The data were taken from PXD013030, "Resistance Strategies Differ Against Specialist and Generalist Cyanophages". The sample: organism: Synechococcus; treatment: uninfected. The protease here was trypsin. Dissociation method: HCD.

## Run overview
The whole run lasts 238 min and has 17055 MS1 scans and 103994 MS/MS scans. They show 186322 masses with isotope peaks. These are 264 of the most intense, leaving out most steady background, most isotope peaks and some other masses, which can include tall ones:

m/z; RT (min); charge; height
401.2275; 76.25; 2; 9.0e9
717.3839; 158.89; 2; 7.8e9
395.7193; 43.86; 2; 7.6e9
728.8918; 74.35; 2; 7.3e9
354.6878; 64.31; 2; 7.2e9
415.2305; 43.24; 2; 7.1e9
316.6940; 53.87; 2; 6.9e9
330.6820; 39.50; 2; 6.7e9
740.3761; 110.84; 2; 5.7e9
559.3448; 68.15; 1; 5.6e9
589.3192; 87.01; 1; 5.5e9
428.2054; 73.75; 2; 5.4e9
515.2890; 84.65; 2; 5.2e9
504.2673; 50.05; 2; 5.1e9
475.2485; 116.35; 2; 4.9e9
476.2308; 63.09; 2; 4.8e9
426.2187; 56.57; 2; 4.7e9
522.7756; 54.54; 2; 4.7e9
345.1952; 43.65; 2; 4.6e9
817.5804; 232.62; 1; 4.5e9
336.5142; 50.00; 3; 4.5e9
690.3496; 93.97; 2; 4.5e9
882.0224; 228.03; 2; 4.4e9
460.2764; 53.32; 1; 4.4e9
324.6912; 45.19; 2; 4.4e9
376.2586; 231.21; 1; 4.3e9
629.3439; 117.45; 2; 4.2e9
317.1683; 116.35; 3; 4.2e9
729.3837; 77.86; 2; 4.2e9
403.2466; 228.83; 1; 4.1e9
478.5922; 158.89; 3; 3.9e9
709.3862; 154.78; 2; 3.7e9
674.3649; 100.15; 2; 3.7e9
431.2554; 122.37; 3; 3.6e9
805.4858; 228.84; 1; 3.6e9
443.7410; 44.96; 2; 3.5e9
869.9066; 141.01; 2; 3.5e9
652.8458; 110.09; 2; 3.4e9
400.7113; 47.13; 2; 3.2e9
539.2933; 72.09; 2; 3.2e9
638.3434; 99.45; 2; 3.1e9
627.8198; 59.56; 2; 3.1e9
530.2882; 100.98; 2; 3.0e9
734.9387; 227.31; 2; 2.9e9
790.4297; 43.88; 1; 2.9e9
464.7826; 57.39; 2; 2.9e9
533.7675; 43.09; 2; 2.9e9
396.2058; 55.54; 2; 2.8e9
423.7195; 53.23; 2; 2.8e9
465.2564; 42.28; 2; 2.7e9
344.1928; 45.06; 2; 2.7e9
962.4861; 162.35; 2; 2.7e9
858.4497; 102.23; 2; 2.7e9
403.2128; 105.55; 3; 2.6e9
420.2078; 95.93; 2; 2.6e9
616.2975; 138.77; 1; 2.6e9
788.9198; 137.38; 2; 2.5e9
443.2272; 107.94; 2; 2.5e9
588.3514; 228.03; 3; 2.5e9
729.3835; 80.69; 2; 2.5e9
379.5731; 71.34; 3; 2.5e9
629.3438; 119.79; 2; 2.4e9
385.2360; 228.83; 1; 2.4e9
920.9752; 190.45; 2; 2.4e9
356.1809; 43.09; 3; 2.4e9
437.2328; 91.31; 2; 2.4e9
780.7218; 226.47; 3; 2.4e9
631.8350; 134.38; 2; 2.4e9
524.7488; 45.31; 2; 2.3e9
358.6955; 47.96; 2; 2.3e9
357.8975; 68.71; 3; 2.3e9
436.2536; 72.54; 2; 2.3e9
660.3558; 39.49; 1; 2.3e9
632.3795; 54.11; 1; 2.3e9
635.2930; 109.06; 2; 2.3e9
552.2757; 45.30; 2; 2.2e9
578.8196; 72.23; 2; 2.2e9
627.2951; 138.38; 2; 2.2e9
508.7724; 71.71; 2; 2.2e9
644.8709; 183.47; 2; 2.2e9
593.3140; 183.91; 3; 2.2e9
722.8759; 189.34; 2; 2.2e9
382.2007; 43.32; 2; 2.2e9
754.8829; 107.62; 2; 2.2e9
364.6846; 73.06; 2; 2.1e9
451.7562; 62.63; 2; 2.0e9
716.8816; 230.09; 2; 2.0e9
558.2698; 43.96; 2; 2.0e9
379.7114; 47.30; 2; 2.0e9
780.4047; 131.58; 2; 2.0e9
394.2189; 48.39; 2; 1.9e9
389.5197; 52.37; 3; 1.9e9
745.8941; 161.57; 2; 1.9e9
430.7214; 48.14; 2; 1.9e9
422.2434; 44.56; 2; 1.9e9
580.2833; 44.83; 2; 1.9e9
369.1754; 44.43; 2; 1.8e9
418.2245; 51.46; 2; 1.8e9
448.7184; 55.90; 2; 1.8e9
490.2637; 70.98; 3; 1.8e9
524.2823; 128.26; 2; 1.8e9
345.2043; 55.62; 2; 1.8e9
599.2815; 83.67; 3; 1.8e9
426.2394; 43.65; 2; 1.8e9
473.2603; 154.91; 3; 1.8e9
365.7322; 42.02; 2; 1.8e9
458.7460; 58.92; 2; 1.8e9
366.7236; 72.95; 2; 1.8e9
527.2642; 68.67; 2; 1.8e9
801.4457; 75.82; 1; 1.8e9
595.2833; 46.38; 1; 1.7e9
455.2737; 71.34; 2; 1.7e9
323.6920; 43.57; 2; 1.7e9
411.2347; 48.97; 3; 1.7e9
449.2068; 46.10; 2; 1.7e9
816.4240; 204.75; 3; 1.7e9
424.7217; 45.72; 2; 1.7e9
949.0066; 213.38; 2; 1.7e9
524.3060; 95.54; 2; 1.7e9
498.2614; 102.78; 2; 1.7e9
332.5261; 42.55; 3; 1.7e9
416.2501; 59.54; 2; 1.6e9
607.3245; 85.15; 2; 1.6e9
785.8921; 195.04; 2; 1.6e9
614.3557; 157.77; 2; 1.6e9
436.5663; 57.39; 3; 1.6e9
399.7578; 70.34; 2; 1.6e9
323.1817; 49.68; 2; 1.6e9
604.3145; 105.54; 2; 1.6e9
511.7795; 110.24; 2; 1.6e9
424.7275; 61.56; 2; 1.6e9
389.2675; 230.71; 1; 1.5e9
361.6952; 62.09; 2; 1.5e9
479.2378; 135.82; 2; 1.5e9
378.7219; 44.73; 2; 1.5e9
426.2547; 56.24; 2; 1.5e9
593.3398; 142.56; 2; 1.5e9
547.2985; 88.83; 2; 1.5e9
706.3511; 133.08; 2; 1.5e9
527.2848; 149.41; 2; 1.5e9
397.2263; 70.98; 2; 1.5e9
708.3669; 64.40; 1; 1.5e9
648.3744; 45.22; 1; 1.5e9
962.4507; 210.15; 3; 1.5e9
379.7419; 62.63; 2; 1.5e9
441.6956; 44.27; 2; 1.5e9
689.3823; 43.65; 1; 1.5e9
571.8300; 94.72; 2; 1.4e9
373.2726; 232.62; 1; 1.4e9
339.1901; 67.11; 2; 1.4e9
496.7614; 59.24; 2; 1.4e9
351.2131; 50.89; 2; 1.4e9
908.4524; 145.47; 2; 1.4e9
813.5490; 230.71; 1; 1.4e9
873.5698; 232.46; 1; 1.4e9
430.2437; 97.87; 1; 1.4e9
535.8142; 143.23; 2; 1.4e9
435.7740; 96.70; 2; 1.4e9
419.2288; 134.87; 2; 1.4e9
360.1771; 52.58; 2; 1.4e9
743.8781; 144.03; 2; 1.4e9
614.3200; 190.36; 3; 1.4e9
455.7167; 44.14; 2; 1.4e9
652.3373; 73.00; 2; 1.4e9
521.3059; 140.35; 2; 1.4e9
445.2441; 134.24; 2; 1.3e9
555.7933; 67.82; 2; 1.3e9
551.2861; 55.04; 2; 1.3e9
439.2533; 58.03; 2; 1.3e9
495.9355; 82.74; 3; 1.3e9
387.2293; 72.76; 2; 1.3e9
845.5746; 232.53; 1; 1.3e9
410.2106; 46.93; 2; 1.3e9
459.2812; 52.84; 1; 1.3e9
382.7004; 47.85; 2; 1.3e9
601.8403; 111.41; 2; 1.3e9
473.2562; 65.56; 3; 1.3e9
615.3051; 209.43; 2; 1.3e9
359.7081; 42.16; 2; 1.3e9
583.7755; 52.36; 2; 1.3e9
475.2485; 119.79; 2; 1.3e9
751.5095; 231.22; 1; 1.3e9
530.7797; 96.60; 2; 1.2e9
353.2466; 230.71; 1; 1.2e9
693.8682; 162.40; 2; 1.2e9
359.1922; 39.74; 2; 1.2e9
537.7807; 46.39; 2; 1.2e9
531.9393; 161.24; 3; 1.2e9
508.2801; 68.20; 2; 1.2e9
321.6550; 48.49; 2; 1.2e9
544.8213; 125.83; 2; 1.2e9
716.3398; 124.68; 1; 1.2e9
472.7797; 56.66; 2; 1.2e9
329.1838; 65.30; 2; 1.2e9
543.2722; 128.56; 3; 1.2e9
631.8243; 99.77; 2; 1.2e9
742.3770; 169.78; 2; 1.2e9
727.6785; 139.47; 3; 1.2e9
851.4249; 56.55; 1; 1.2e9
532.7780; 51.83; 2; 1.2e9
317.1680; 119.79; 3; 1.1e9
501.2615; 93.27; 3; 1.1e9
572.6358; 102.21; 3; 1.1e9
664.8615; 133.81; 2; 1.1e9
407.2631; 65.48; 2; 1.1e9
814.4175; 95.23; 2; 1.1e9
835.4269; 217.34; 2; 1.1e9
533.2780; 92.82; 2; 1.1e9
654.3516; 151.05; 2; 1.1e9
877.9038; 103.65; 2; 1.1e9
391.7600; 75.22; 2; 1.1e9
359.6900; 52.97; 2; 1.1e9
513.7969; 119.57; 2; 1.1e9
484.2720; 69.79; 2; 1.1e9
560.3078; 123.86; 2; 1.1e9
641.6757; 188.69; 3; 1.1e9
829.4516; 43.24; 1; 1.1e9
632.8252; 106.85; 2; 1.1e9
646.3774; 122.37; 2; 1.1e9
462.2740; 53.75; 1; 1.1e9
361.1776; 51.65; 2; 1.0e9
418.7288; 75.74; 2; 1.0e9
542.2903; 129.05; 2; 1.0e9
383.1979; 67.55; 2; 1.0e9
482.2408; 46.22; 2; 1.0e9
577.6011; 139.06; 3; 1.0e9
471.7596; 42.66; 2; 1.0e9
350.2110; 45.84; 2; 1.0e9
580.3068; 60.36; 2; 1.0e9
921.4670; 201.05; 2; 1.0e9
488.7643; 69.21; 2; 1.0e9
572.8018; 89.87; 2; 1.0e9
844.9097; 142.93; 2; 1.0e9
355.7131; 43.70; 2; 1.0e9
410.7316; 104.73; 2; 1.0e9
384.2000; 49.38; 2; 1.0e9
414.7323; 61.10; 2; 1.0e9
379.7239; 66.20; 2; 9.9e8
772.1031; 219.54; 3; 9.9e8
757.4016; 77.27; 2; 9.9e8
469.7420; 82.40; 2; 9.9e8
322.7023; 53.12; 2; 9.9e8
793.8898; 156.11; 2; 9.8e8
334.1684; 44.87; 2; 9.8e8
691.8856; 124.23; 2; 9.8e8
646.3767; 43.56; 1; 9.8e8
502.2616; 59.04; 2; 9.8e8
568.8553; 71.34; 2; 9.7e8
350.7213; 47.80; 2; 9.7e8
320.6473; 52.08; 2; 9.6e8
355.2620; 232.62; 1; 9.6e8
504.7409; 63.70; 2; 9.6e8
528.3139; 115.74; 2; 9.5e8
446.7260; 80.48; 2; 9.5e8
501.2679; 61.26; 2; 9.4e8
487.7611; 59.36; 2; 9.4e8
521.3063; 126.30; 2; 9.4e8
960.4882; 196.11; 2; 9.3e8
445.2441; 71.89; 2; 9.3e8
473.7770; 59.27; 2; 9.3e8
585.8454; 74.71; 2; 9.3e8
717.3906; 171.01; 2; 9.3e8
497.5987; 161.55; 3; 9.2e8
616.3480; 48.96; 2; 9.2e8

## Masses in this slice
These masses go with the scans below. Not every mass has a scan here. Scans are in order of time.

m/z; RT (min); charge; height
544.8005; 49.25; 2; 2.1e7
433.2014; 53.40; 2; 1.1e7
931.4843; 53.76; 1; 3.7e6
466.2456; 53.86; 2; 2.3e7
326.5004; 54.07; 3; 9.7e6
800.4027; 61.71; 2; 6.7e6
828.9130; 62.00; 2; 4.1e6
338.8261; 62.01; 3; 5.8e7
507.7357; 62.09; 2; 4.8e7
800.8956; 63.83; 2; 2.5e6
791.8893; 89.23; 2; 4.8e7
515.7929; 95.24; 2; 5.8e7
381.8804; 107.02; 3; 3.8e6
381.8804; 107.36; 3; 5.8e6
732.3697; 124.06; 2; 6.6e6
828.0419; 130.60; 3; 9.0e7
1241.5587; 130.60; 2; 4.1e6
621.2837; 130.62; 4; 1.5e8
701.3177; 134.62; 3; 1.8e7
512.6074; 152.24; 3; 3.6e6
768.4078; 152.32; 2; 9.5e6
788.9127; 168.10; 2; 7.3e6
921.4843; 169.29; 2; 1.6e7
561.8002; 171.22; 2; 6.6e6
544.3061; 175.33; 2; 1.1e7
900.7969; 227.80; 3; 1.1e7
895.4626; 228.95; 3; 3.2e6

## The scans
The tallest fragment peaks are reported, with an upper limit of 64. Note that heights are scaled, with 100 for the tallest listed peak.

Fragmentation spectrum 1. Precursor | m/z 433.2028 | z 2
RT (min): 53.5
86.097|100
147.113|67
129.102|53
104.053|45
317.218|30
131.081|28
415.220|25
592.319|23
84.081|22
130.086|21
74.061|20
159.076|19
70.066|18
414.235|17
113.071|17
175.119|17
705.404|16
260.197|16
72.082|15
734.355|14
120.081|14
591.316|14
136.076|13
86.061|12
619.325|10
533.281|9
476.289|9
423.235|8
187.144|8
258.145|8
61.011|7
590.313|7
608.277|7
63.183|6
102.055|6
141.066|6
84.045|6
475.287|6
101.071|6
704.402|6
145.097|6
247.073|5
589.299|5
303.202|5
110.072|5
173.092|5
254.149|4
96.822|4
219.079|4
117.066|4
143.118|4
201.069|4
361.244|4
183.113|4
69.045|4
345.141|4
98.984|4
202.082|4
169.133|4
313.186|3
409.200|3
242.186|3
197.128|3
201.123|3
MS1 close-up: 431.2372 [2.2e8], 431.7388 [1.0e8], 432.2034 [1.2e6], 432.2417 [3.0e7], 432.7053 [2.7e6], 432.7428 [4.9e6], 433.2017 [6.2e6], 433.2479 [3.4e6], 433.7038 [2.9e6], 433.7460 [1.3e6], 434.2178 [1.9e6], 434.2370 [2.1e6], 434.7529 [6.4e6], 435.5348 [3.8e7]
Possible peptides:
#1 MDEETLK [0.99]
Matched peaks:
- 147.11: y1
- 260.20: y2
- 361.24: y3
- 619.33: y5
- 734.36: y6
- 247.07: b2
- 129.10: y1-H2O
- 130.09: y1-NH3
- 242.19: y2-H2O
- 219.08: a2
- 74.06: T immonium
- 84.05: E-H2O immonium
- 84.08: K-NH3 immonium
- 86.10: L/I immonium
- 102.06: E immonium
- 104.05: M immonium

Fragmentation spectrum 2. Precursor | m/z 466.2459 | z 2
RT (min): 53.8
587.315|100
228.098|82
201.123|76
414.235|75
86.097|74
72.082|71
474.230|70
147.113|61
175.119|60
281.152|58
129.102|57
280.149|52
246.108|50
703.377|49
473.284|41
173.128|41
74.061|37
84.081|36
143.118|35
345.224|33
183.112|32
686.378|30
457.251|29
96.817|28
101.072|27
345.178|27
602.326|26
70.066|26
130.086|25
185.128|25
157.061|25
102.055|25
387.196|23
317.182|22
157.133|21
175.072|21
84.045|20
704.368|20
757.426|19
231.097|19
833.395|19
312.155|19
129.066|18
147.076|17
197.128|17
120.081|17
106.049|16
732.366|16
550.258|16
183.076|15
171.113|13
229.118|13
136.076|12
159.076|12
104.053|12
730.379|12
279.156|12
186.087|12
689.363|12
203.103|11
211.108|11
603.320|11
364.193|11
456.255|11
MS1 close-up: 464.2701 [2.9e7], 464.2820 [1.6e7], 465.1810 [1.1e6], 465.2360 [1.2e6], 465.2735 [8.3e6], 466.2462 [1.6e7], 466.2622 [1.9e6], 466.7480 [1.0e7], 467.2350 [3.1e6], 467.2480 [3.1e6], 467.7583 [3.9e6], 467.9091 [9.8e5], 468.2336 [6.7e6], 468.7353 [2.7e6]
Possible peptides:
#1 SSAVLSPDR [0.99]
Matched peaks:
- 175.12: y1
- 387.20: y3
- 474.23: y4
- 587.32: y5
- 686.38: y6
- 757.43: y7
- 175.07: b2
- 246.11: b3
- 345.18: b4
- 157.06: b2-H2O
- 228.10: b3-H2O
- 147.08: a2
- 317.18: a4
- 70.07: P immonium
- 72.08: V immonium
- 86.10: L/I immonium

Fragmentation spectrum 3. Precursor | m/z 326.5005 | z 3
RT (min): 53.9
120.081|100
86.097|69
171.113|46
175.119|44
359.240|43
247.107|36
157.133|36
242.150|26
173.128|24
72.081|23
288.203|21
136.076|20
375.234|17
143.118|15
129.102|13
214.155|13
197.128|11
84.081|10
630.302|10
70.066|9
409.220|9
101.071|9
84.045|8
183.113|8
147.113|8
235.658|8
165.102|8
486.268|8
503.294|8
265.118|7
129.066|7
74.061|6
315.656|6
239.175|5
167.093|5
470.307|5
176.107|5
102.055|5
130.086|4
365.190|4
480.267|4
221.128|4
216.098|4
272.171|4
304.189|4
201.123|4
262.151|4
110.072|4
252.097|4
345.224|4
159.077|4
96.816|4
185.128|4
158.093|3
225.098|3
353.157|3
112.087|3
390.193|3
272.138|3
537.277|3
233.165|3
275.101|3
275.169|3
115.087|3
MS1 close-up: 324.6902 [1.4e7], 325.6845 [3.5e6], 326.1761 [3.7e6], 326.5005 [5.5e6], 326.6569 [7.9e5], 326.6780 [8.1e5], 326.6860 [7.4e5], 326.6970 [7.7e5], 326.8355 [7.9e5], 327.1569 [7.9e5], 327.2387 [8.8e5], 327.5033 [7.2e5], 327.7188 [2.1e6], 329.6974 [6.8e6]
Possible peptides:
#1 FTVSHQMK [0.35]
Matched peaks:
- 147.11: y1
- 74.06: y1^2+
- 272.14: y4^2+
- 630.30: y5
- 315.66: y5^2+
- 365.19: y6^2+
- 129.10: y1-H2O
- 130.09: y1-NH3
- 221.13: a2
- 353.16: SHQ internal
- 72.08: V immonium
- 84.05: Q-NH3 immonium
- 84.08: K-NH3 immonium
- 101.07: Q immonium
- 110.07: H immonium
- 120.08: F immonium

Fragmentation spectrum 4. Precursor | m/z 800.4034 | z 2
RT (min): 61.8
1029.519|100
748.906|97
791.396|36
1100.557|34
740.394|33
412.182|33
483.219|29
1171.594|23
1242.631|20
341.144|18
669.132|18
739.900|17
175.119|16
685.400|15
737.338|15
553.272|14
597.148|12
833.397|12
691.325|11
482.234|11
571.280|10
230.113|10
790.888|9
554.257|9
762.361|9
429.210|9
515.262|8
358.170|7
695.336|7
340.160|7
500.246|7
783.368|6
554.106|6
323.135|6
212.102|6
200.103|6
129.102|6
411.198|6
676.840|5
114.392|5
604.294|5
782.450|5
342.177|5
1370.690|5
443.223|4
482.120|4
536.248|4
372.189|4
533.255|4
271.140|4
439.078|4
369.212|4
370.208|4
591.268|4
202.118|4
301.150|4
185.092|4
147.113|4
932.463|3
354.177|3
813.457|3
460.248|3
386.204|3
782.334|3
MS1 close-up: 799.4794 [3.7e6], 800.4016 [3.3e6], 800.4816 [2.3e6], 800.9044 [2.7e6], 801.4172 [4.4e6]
Possible peptides:
#1 QTQAAAPVAASAEEQK [0.99]
Matched peaks:
- 147.11: y1
- 533.26: y4
- 604.29: y5
- 691.33: y6
- 762.36: y7
- 833.40: y8
- 932.46: y9
- 1029.52: y10
- 515.26: y10^2+
- 1100.56: y11
- 1171.59: y12
- 1242.63: y13
- 1370.69: y14
- 230.11: b2
- 358.17: b3
- 429.21: b4
- 500.25: b5
- 571.28: b6
- 129.10: y1-H2O
- 386.20: y3-H2O
- 676.84: y14-H2O^2+
- 212.10: b2-H2O
- 340.16: b3-H2O
- 341.14: b3-NH3
- 411.20: b4-H2O
- 412.18: b4-NH3
- 482.23: b5-H2O
- 483.22: b5-NH3
- 553.27: b6-H2O
- 554.26: b6-NH3
- 202.12: a2
- 791.40: p-H2O^2+
- 200.10: QA internal
- 271.14: QAA internal
- 301.15: TQA internal
- 342.18: QAAA internal
- 372.19: TQAA internal

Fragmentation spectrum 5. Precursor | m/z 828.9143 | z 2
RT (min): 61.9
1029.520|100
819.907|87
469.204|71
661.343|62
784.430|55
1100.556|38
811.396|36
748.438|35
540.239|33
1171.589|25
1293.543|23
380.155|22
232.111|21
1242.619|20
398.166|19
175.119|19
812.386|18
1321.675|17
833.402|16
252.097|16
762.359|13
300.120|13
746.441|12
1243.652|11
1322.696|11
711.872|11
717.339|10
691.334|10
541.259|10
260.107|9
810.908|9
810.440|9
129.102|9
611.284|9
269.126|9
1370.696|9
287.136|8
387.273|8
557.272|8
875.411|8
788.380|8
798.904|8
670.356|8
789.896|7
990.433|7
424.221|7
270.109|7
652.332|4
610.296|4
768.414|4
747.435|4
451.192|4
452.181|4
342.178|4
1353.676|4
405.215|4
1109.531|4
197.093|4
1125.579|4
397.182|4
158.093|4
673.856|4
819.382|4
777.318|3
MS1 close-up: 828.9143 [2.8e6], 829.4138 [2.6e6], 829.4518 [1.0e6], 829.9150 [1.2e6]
Possible peptides: not identified

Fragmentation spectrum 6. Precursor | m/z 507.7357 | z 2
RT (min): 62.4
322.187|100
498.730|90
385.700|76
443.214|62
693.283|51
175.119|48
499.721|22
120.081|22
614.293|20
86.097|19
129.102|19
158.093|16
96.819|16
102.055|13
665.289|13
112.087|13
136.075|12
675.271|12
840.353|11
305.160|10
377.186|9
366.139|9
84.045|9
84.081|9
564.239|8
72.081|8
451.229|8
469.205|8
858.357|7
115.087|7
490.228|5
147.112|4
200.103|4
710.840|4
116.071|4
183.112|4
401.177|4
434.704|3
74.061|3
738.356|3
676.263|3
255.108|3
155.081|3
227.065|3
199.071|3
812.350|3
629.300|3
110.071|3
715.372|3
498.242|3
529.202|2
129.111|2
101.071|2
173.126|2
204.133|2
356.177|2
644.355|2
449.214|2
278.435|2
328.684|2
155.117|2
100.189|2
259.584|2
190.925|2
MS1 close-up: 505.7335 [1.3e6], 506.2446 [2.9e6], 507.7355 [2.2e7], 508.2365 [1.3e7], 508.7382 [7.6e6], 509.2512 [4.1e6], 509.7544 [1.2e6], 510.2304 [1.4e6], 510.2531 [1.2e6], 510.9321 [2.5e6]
Possible peptides:
#1 EDRYEFR [0.99]
Matched peaks:
- 175.12: y1
- 322.19: y2
- 451.23: y3
- 614.29: y4
- 385.70: y5^2+
- 443.21: y6^2+
- 401.18: b3
- 564.24: b4
- 693.28: b5
- 840.35: b6
- 158.09: y1-NH3
- 305.16: y2-NH3
- 377.19: y5-NH3^2+
- 434.70: y6-NH3^2+
- 227.07: b2-H2O
- 675.27: b5-H2O
- 676.26: b5-NH3
- 102.06: a1
- 665.29: a5
- 498.73: p-H2O^2+
- 449.21: RYE internal
- 84.05: E-H2O immonium
- 112.09: R-NH3 immonium
- 120.08: F immonium
- 136.08: Y immonium

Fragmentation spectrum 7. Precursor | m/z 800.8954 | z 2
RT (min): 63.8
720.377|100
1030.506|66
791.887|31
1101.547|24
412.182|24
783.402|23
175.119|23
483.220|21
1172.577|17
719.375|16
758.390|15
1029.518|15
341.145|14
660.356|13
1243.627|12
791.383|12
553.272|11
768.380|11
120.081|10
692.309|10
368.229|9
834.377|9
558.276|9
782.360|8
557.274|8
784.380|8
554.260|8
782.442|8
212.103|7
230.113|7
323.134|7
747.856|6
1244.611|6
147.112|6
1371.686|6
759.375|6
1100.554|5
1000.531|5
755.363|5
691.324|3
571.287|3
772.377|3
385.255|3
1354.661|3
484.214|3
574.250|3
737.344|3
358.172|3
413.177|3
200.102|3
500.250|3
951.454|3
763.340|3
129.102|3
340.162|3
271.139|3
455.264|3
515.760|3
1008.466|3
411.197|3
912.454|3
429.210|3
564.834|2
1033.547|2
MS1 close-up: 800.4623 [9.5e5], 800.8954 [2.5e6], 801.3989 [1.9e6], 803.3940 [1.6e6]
Against scan 4, this peptide measures about 0.98 Da heavier. Shared peaks include that scan's b2, b3, b4, b5, b6 and y1. Moved by the same mass, divided by the ion's charge: that scan's y6 to 692.31, y7 to 763.34, y8 to 834.38, y10 to 1030.51, y10^2+ to 515.76.
Possible peptides:
#1 QTQAAAPVAASAEEQ(+0.98)K [0.90]
Matched peaks:
- 147.11: y1
- 692.31: y6
- 763.34: y7
- 834.38: y8
- 1030.51: y10
- 515.76: y10^2+
- 1101.55: y11
- 1172.58: y12
- 1243.63: y13
- 1371.69: y14
- 230.11: b2
- 358.17: b3
- 429.21: b4
- 500.25: b5
- 571.29: b6
- 129.10: y1-H2O
- 1354.66: y14-NH3
- 212.10: b2-H2O
- 340.16: b3-H2O
- 341.15: b3-NH3
- 411.20: b4-H2O
- 412.18: b4-NH3
- 483.22: b5-NH3
- 553.27: b6-H2O
- 554.26: b6-NH3
- 791.89: p-H2O^2+
- 200.10: QA internal
- 271.14: QAA internal

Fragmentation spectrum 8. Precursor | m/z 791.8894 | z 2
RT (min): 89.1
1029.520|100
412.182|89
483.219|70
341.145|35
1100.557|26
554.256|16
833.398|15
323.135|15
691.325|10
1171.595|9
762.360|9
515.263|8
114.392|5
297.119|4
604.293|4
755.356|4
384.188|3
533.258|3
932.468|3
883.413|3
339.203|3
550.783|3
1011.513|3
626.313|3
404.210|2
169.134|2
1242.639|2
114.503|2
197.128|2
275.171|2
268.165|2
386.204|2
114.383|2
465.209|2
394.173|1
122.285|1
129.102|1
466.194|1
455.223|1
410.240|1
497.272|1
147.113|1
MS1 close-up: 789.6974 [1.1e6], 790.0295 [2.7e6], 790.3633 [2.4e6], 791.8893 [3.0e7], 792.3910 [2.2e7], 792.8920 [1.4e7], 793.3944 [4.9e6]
Against scan 4, the neutral mass is about 17.03 Da lighter. The peaks in common include scan 4's y7, y8, y9, y10, y10^2+, y11, y12 and y13. Shifted by that mass: that scan's b3 to 341.15, b4 to 412.18, b5 to 483.22, b6 to 554.26.
Possible peptides:
#1 (-17.03)-QTQAAAPVAASAEEQK [0.99]
Matched peaks:
- 147.11: y1
- 275.17: y2
- 404.21: y3
- 533.26: y4
- 604.29: y5
- 691.33: y6
- 762.36: y7
- 833.40: y8
- 932.47: y9
- 1029.52: y10
- 515.26: y10^2+
- 1100.56: y11
- 550.78: y11^2+
- 1171.60: y12
- 1242.64: y13
- 341.15: b3
- 412.18: b4
- 483.22: b5
- 554.26: b6
- 129.10: y1-H2O
- 386.20: y3-H2O
- 1011.51: y10-H2O
- 323.14: b3-H2O
- 394.17: b4-H2O
- 465.21: b5-H2O
- 466.19: b5-NH3
- 384.19: a4
- 455.22: a5
- 169.13: PV-CO internal
- 197.13: PV internal
- 268.17: APV internal
- 339.20: AAPV internal
- 497.27: PVAASA internal

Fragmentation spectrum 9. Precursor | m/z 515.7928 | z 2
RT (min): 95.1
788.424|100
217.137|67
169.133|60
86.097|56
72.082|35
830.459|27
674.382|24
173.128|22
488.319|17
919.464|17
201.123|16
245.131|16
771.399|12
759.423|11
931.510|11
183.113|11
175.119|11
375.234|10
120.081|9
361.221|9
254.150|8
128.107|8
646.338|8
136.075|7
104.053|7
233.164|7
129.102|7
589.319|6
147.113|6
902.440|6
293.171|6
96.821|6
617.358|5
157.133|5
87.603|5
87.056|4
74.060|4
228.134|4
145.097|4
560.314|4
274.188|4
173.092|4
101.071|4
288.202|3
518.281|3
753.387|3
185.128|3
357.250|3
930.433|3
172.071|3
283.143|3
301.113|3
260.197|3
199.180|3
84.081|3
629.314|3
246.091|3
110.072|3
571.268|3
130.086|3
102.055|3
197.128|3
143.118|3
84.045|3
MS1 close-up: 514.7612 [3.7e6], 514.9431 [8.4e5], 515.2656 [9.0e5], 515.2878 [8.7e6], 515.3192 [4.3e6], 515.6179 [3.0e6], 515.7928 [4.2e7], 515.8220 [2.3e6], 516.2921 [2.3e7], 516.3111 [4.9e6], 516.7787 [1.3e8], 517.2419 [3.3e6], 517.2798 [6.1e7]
Possible peptides:
#1 VTALQEELK [0.99]
Matched peaks:
- 147.11: y1
- 260.20: y2
- 518.28: y4
- 646.34: y5
- 759.42: y6
- 830.46: y7
- 931.51: y8
- 201.12: b2
- 129.10: y1-H2O
- 130.09: y1-NH3
- 629.31: y5-NH3
- 183.11: b2-H2O
- 254.15: b3-H2O
- 173.13: a2
- 72.08: V immonium
- 74.06: T immonium
- 84.05: E-H2O immonium
- 84.08: K-NH3 immonium
- 86.10: L/I immonium
- 101.07: Q immonium
- 102.06: E immonium
Probably mixed in: LMNGEITVR (2+), giving y1 175.12, b2 245.13, y2 274.19, y3 375.23, y4 488.32, y5 617.36, y6 674.38, y7 788.42, y8 919.46

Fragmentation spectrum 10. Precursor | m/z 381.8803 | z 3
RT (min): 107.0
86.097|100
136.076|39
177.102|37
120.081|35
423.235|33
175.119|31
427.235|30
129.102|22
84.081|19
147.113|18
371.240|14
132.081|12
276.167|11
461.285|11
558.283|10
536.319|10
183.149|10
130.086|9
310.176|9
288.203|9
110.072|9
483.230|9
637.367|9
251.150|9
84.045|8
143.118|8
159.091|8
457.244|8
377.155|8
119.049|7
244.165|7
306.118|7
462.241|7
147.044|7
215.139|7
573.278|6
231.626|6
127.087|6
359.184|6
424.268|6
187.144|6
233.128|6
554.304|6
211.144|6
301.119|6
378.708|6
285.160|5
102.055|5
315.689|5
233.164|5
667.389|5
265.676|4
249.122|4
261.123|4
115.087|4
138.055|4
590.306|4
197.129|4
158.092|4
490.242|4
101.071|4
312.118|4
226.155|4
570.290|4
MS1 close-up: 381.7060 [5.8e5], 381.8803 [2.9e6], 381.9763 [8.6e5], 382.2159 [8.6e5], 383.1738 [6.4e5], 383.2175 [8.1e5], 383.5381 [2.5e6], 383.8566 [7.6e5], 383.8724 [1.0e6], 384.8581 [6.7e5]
Possible peptides:
#1 QGHALTLFTR [0.99]
Matched peaks:
- 175.12: y1
- 276.17: y2
- 423.24: y3
- 536.32: y4
- 637.37: y5
- 306.12: b3-NH3
- 377.16: b4-NH3
- 490.24: b5-NH3
- 590.31: b6-H2O
- 101.07: a1
- 158.09: a2
- 84.05: Q-NH3 immonium
- 86.10: L/I immonium
- 110.07: H immonium
- 120.08: F immonium

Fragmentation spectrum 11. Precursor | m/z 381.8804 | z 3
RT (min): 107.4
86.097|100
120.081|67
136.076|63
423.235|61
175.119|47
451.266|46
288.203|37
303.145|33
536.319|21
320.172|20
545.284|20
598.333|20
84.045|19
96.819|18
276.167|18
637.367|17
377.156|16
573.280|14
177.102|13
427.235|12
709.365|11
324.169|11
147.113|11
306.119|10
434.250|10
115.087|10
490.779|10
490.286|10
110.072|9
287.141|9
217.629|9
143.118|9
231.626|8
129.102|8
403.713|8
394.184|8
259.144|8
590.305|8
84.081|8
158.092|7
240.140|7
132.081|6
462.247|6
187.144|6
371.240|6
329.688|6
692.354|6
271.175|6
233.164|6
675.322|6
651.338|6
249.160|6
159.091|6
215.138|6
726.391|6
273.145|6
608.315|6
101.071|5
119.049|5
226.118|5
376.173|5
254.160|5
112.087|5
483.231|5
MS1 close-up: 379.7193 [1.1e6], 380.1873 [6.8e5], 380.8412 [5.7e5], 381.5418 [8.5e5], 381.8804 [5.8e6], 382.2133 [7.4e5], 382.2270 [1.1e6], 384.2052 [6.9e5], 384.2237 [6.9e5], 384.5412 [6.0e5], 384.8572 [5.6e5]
Same precursor as scan 10 and at about the same time. Recurring here: that scan's y1, y2, y3, y4 and y5.
Possible peptides:
#1 QGHALTLFTR [0.99]
Matched peaks:
- 175.12: y1
- 276.17: y2
- 423.24: y3
- 536.32: y4
- 637.37: y5
- 394.18: b4
- 608.32: b6
- 306.12: b3-NH3
- 376.17: b4-H2O
- 377.16: b4-NH3
- 590.31: b6-H2O
- 101.07: a1
- 158.09: a2
- 187.14: LT-CO internal
- 215.14: LT internal
- 84.05: Q-NH3 immonium
- 86.10: L/I immonium
- 110.07: H immonium
- 112.09: R-NH3 immonium
- 120.08: F immonium

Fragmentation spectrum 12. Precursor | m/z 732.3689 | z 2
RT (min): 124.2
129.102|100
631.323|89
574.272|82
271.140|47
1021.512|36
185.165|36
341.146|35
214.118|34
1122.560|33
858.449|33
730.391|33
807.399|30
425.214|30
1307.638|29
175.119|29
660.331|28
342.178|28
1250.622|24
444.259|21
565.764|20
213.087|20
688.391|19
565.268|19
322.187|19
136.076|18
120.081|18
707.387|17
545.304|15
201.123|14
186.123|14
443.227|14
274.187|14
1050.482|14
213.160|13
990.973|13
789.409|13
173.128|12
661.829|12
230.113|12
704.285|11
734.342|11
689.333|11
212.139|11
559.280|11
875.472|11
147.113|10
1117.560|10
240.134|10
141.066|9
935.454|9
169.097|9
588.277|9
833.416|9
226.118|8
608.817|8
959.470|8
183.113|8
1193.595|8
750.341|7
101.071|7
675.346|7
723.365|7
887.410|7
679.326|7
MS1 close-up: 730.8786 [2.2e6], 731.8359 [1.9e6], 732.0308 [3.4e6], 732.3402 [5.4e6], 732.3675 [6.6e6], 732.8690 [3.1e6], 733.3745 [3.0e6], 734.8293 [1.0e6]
Possible peptides:
#1 (+57.02)-VGGATYQVPMEVR [0.90]
Matched peaks:
- 175.12: y1
- 274.19: y2
- 631.32: y5
- 730.39: y6
- 858.45: y7
- 1021.51: y8
- 1122.56: y9
- 1193.60: y10
- 1250.62: y11
- 1307.64: y12
- 214.12: b2
- 271.14: b3
- 342.18: b4
- 443.23: b5
- 734.34: b7
- 833.42: b8
- 425.21: b5-H2O
- 588.28: b6-H2O
- 129.10: a1
- 186.12: a2
- 723.37: p-H2O^2+
- 230.11: GAT internal
- 101.07: Q immonium
- 136.08: Y immonium

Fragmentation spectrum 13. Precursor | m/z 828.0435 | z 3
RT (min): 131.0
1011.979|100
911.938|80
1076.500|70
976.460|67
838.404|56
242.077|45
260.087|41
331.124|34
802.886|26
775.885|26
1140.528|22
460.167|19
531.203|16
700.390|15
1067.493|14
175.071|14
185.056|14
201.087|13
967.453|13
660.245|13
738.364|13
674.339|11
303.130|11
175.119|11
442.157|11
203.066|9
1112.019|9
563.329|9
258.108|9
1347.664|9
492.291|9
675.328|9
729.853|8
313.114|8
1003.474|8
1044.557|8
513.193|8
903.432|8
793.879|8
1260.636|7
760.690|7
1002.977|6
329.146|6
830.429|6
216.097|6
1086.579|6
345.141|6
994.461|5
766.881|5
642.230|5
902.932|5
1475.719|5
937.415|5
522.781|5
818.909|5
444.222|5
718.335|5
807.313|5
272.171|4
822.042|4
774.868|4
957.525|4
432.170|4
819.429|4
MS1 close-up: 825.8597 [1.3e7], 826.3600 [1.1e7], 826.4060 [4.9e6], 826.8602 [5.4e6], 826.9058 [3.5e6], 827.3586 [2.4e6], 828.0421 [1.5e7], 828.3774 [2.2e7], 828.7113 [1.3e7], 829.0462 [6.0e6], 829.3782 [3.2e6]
Possible peptides:
#1 DSGAEAEFAEQSSESKEHAGLFR [0.99]
Matched peaks:
- 175.12: y1
- 492.29: y4
- 563.33: y5
- 700.39: y6
- 957.53: y8
- 1044.56: y9
- 522.78: y9^2+
- 1260.64: y11
- 1347.66: y12
- 674.34: y12^2+
- 1475.72: y13
- 738.36: y13^2+
- 802.89: y14^2+
- 838.40: y15^2+
- 911.94: y16^2+
- 976.46: y17^2+
- 1011.98: y18^2+
- 1076.50: y19^2+
- 1112.02: y20^2+
- 1140.53: y21^2+
- 760.69: y21^3+
- 203.07: b2
- 260.09: b3
- 331.12: b4
- 460.17: b5
- 531.20: b6
- 660.25: b7
- 807.31: b8
- 729.85: y13-NH3^2+
- 793.88: y14-H2O^2+
- 902.93: y16-H2O^2+
- 903.43: y16-NH3^2+
- 967.45: y17-H2O^2+
- 1002.98: y18-H2O^2+
- 1003.47: y18-NH3^2+
- 1067.49: y19-H2O^2+
- 185.06: b2-H2O
- 242.08: b3-H2O
- 313.11: b4-H2O
- 442.16: b5-H2O
- 513.19: b6-H2O
- 642.23: b7-H2O
- 175.07: a2
- 303.13: a4
- 432.17: a5
- 822.04: p-H2O^3+
- 201.09: AE internal
- 216.10: QS internal
- 258.11: EQ internal
- 329.15: AEQ internal
- 345.14: EQS internal

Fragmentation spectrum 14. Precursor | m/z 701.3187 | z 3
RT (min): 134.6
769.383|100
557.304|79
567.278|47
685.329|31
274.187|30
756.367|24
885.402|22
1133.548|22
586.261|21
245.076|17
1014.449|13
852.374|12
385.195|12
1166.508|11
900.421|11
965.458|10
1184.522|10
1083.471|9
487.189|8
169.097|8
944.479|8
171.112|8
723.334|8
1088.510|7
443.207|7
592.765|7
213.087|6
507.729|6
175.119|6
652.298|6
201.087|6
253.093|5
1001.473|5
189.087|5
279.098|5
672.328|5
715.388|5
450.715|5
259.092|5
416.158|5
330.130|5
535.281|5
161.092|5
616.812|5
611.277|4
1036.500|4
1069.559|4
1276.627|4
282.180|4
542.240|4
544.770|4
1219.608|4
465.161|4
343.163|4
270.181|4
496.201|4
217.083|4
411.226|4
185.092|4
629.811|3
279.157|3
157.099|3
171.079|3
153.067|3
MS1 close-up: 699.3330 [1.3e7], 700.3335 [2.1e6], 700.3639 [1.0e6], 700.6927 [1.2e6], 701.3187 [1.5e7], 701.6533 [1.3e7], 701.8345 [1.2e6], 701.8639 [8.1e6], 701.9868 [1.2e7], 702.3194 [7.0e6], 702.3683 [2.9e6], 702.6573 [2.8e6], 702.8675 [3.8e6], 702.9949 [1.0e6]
Possible peptides:
#1 DHYAVVAEESTMPDPADVR [0.99]
Matched peaks:
- 175.12: y1
- 274.19: y2
- 557.30: y5
- 279.16: y5^2+
- 672.33: y6
- 769.38: y7
- 385.20: y7^2+
- 900.42: y8
- 450.72: y8^2+
- 1001.47: y9
- 1088.51: y10
- 253.09: b2
- 416.16: b3
- 487.19: b4
- 586.26: b5
- 685.33: b6
- 756.37: b7
- 885.40: b8
- 443.21: b8^2+
- 1014.45: b9
- 507.73: b9^2+
- 1083.47: b10-H2O
- 542.24: b10-H2O^2+
- 1184.52: b11-H2O
- 592.77: b11-H2O^2+
- 161.09: ST-CO internal
- 169.10: PA internal
- 185.09: PD-CO internal
- 189.09: ST internal
- 201.09: AE internal
- 213.09: PD internal
- 217.08: ES internal
- 259.09: EE internal
- 330.13: AEE internal
- 496.20: PDPAD internal
Probably mixed in: GLVPAIEAADAM(+15.99)TK (2+), giving b2 171.11, b3 270.18, y6 652.30, y7 723.33, y8 852.37, y9 965.46, y10 1036.50, y11 1133.55

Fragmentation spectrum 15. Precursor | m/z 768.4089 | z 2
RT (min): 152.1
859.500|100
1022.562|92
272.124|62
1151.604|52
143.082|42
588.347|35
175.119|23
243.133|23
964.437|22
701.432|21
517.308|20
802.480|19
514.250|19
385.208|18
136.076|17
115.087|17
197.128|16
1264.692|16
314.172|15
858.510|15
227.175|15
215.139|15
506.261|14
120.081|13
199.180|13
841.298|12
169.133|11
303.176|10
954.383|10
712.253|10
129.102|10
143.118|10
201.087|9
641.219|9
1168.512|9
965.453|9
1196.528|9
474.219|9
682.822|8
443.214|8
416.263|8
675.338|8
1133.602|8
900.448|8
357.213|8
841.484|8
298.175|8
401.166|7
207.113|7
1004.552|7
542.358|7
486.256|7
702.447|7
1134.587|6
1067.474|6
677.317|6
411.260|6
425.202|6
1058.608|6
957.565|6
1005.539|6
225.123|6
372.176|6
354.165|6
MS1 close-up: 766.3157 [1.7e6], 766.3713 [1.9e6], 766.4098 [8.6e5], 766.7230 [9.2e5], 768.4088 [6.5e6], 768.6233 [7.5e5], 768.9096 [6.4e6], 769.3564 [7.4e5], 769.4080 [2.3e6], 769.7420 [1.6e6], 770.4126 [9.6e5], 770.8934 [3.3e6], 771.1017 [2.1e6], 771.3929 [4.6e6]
Possible peptides:
#1 AAELEYGTLATLQR [0.99]
Matched peaks:
- 175.12: y1
- 303.18: y2
- 416.26: y3
- 517.31: y4
- 588.35: y5
- 701.43: y6
- 802.48: y7
- 859.50: y8
- 1022.56: y9
- 1151.60: y10
- 1264.69: y11
- 143.08: b2
- 272.12: b3
- 385.21: b4
- 514.25: b5
- 677.32: b6
- 841.48: y8-H2O
- 1004.55: y9-H2O
- 1005.54: y9-NH3
- 1133.60: y10-H2O
- 1134.59: y10-NH3
- 115.09: a2
- 357.21: a4
- 486.26: a5
- 197.13: TL-H2O internal
- 201.09: AE internal
- 215.14: TL internal
- 225.12: EL-H2O internal
- 243.13: EL internal
- 314.17: AEL internal
- 354.17: ELE-H2O internal
- 372.18: ELE internal
- 443.21: AELE internal
- 136.08: Y immonium

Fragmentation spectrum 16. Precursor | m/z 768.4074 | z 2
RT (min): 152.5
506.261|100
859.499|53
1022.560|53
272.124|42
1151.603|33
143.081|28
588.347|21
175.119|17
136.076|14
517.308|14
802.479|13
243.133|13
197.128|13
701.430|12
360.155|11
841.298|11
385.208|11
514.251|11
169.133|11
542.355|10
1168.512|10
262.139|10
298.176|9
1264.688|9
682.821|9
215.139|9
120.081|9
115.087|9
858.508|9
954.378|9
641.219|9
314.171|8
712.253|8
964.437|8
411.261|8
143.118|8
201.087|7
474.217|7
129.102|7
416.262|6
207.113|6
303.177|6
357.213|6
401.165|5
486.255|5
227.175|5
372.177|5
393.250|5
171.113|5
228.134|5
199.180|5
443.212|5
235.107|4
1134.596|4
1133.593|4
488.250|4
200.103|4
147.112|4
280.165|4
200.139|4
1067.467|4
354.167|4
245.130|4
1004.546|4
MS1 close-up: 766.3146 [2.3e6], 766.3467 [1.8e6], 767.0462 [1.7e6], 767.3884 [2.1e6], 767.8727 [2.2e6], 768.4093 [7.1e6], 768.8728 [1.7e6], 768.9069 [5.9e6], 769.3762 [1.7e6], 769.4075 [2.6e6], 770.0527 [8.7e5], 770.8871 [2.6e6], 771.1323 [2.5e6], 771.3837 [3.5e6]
Same precursor as scan 15 and at about the same time. Shared peaks include that scan's y4, y5, y6, y7, y8, y9, y10 and y11.
Possible peptides:
#1 AAELEYGTLATLQR [0.99]
Matched peaks:
- 175.12: y1
- 303.18: y2
- 416.26: y3
- 517.31: y4
- 588.35: y5
- 701.43: y6
- 802.48: y7
- 859.50: y8
- 1022.56: y9
- 1151.60: y10
- 1264.69: y11
- 143.08: b2
- 272.12: b3
- 385.21: b4
- 514.25: b5
- 1004.55: y9-H2O
- 1133.59: y10-H2O
- 115.09: a2
- 357.21: a4
- 486.26: a5
- 197.13: TL-H2O internal
- 201.09: AE internal
- 215.14: TL internal
- 243.13: EL internal
- 314.17: AEL internal
- 354.17: ELE-H2O internal
- 372.18: ELE internal
- 443.21: AELE internal
- 136.08: Y immonium
- 1134.60: y10-H2O M+1

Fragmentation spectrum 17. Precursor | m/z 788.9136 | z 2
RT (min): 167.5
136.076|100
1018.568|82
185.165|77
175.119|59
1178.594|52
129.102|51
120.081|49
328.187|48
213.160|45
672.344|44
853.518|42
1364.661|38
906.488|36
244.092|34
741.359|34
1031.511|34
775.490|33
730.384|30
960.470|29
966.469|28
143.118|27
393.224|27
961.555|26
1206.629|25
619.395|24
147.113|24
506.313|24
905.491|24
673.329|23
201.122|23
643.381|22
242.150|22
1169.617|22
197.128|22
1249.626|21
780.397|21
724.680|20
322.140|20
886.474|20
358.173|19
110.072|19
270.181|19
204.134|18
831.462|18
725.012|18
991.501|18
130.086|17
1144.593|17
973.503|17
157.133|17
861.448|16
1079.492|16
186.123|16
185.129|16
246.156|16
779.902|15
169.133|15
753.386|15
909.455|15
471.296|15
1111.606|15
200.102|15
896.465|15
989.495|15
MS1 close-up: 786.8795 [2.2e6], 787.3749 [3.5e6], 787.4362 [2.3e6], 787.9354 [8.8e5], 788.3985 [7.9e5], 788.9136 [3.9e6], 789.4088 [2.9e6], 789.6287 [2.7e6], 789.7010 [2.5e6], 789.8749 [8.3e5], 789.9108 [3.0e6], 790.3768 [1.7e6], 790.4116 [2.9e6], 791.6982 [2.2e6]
Possible peptides:
#1 VLDAC(+57.02)GGEGVIIFAR [0.99]
Matched peaks:
- 175.12: y1
- 246.16: y2
- 393.22: y3
- 506.31: y4
- 619.40: y5
- 775.49: y7
- 961.56: y9
- 1018.57: y10
- 1178.59: y11
- 1249.63: y12
- 1364.66: y13
- 213.16: b2
- 328.19: b3
- 185.17: a2
- 779.90: p-H2O^2+
- 780.40: p-NH3^2+
- 244.09: GGE internal
- 270.18: GVI internal
- 120.08: F immonium

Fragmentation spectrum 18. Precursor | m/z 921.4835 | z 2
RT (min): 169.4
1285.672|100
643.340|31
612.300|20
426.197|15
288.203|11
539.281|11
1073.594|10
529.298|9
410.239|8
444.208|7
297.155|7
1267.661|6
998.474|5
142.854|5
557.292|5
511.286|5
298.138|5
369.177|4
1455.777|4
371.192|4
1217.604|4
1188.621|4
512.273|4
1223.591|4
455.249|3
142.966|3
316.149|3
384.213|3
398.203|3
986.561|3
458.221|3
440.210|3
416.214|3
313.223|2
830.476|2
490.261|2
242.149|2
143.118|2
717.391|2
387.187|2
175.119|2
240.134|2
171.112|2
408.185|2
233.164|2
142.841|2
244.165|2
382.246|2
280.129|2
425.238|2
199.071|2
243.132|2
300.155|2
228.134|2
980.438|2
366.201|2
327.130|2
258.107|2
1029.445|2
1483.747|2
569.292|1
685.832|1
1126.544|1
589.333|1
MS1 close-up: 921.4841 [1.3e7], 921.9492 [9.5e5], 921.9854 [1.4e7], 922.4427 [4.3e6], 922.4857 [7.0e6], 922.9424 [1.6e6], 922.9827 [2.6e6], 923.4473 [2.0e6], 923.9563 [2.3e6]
Possible peptides:
#1 ESVAGIPN(+0.98)SGVIQVSDLR [0.99]
Matched peaks:
- 175.12: y1
- 288.20: y2
- 490.26: y4
- 589.33: y5
- 717.39: y6
- 830.48: y7
- 986.56: y9
- 1073.59: y10
- 1188.62: y11
- 1285.67: y12
- 643.34: y12^2+
- 1455.78: y14
- 316.15: b3
- 387.19: b4
- 444.21: b5
- 557.29: b6
- 1267.66: y12-H2O
- 199.07: b2-H2O
- 298.14: b3-H2O
- 369.18: b4-H2O
- 426.20: b5-H2O
- 539.28: b6-H2O
- 416.21: a5
- 529.30: a6
- 143.12: VA-CO internal
- 171.11: VA internal
- 228.13: QV internal
- 242.15: IQ internal
- 569.29: PN(+0.98)SGVI internal

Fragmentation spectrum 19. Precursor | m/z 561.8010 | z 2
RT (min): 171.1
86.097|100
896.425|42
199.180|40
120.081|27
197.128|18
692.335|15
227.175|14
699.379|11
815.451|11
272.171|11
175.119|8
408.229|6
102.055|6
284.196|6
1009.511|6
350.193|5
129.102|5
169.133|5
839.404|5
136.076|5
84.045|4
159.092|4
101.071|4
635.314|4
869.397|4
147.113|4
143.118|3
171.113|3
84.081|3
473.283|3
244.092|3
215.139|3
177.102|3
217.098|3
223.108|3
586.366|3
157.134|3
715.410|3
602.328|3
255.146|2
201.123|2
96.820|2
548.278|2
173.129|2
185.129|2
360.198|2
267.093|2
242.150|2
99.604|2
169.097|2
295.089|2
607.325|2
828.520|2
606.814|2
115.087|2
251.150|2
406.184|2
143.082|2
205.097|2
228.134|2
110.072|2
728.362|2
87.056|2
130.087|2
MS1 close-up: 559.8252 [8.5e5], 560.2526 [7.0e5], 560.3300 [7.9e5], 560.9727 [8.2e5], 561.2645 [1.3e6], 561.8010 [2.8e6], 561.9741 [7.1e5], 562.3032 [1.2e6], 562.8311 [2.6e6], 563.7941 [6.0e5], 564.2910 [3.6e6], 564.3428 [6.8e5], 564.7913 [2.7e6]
Possible peptides:
#1 ILGFGSFEPR [0.99]
Matched peaks:
- 175.12: y1
- 272.17: y2
- 548.28: y4
- 635.31: y5
- 692.34: y6
- 839.40: y7
- 896.43: y8
- 1009.51: y9
- 227.18: b2
- 284.20: b3
- 255.15: y2-NH3
- 199.18: a2
- 143.12: LG-CO internal
- 171.11: LG internal
- 177.10: GF-CO internal
- 205.10: GF internal
- 84.05: E-H2O immonium
- 86.10: L/I immonium
- 102.06: E immonium
- 120.08: F immonium

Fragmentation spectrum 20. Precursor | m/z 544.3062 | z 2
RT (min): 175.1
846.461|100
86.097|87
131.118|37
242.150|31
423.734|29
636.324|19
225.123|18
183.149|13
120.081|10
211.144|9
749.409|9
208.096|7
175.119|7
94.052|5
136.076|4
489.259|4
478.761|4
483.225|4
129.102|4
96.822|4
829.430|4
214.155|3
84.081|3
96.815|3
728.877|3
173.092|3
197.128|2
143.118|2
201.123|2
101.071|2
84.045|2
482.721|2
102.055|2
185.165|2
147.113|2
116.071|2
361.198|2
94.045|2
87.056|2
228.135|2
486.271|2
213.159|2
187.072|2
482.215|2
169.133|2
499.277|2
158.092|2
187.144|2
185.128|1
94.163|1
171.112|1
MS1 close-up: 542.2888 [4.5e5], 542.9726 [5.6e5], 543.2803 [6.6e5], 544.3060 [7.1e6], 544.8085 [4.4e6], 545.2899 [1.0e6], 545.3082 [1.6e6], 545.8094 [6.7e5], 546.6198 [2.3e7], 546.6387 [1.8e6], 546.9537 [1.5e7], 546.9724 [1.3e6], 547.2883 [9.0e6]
Possible peptides:
#1 LQPLFQWR [0.99]
Matched peaks:
- 175.12: y1
- 361.20: y2
- 489.26: y3
- 636.32: y4
- 749.41: y5
- 846.46: y6
- 423.73: y6^2+
- 242.15: b2
- 158.09: y1-NH3
- 829.43: y6-NH3
- 225.12: b2-NH3
- 214.16: a2
- 183.15: PL-CO internal
- 211.14: PL internal
- 486.27: QPLF internal
- 84.05: Q-NH3 immonium
- 86.10: L/I immonium
- 101.07: Q immonium
- 120.08: F immonium

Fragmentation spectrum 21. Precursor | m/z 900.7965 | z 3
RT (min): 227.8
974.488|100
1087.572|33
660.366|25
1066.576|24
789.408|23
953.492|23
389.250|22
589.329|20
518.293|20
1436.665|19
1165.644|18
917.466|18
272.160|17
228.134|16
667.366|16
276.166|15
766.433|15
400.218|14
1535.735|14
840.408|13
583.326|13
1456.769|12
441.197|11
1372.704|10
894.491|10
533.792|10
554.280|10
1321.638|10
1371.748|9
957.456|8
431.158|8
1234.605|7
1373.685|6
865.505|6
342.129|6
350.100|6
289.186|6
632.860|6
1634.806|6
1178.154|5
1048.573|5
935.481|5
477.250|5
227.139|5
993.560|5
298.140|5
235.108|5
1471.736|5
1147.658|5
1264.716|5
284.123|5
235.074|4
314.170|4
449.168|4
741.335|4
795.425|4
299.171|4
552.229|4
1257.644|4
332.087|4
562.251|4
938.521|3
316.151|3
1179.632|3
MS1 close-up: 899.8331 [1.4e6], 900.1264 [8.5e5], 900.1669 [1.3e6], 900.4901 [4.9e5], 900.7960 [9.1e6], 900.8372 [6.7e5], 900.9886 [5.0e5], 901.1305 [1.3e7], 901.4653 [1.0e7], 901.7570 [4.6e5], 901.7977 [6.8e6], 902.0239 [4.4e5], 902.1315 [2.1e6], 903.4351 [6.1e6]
Possible peptides:
#1 TAVQPDEVLLVVDSM(+15.99)IGQEAAELTR [0.99]
Matched peaks:
- 276.17: y2
- 389.25: y3
- 518.29: y4
- 589.33: y5
- 660.37: y6
- 789.41: y7
- 917.47: y8
- 974.49: y9
- 1087.57: y10
- 1234.61: y11
- 1321.64: y12
- 1436.67: y13
- 1535.74: y14
- 1634.81: y15
- 272.16: b3
- 400.22: b4
- 741.34: b7
- 840.41: b8
- 953.49: b9
- 1066.58: b10
- 1165.64: b11
- 1264.72: b12
- 957.46: y9-NH3
- 1257.64: y12-CH4SO
- 1471.74: y14-CH4SO
- 935.48: b9-H2O
- 1048.57: b10-H2O
- 228.13: VQ internal
- 235.07: SM(+15.99) internal
- 299.17: AVQ internal
- 314.17: VVD internal
- 342.13: PDE internal
- 350.10: DSM(+15.99) internal
- 441.20: PDEV internal
- 449.17: VDSM(+15.99) internal
- 554.28: PDEVL internal
- 667.37: PDEVLL internal

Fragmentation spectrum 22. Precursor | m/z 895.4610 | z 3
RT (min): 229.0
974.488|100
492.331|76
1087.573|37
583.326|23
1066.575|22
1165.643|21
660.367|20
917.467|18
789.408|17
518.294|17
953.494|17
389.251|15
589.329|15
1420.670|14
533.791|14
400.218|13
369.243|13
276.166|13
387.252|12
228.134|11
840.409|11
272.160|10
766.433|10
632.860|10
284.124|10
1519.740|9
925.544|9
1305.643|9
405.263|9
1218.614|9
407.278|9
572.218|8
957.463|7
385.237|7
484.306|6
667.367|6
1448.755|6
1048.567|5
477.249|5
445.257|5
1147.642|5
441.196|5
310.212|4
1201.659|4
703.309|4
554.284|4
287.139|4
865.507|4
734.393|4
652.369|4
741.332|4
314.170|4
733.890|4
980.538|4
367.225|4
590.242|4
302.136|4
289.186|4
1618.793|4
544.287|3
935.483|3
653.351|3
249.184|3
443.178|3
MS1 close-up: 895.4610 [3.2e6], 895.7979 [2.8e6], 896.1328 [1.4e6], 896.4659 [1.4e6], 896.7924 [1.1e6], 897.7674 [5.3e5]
Against scan 21, the neutral mass is about 16.01 Da lighter. Shared peaks include that scan's y3, y4, y5, y6, y7, y8, y9 and y10. Moved by the same mass: that scan's y11 to 1218.61, y12 to 1305.64, y13 to 1420.67, y14 to 1519.74, y15 to 1618.79.
Possible peptides:
#1 TAVQPDEVLLVVDSMIGQEAAELTR [0.99]
Matched peaks:
- 276.17: y2
- 389.25: y3
- 518.29: y4
- 589.33: y5
- 660.37: y6
- 789.41: y7
- 917.47: y8
- 974.49: y9
- 1087.57: y10
- 544.29: y10^2+
- 1218.61: y11
- 1305.64: y12
- 1420.67: y13
- 1519.74: y14
- 1618.79: y15
- 272.16: b3
- 400.22: b4
- 840.41: b8
- 953.49: b9
- 1066.58: b10
- 1165.64: b11
- 957.46: y9-NH3
- 935.48: b9-H2O
- 1048.57: b10-H2O
- 1147.64: b11-H2O
- 1448.76: b14-H2O
- 228.13: VQ internal
- 284.12: VDS-H2O internal
- 302.14: VDS internal
- 314.17: VVD internal
- 441.20: PDEV internal
- 554.28: PDEVL internal
- 667.37: PDEVLL internal

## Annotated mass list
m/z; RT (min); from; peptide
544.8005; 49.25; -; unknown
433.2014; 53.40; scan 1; MDEETLK
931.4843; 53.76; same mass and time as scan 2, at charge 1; SSAVLSPDR
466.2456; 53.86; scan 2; SSAVLSPDR
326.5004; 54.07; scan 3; FTVSHQMK (only a guess)
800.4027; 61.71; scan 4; QTQAAAPVAASAEEQK
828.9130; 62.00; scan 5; unknown
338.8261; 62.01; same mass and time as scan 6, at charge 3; EDRYEFR
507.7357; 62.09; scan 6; EDRYEFR
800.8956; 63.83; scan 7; QTQAAAPVAASAEEQ(+0.98)K
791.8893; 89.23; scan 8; (-17.03)-QTQAAAPVAASAEEQK
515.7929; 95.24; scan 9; VTALQEELK
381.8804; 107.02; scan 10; QGHALTLFTR
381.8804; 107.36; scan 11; QGHALTLFTR
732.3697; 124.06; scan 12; (+57.02)-VGGATYQVPMEVR
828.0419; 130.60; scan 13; DSGAEAEFAEQSSESKEHAGLFR
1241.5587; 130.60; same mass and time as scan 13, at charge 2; DSGAEAEFAEQSSESKEHAGLFR
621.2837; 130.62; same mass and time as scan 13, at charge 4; DSGAEAEFAEQSSESKEHAGLFR
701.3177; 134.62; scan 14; DHYAVVAEESTMPDPADVR
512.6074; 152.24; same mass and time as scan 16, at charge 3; AAELEYGTLATLQR
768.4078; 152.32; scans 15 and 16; AAELEYGTLATLQR
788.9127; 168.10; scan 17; VLDAC(+57.02)GGEGVIIFAR
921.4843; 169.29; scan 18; ESVAGIPN(+0.98)SGVIQVSDLR
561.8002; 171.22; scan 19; ILGFGSFEPR
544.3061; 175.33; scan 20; LQPLFQWR
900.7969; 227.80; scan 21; TAVQPDEVLLVVDSM(+15.99)IGQEAAELTR
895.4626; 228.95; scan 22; TAVQPDEVLLVVDSMIGQEAAELTR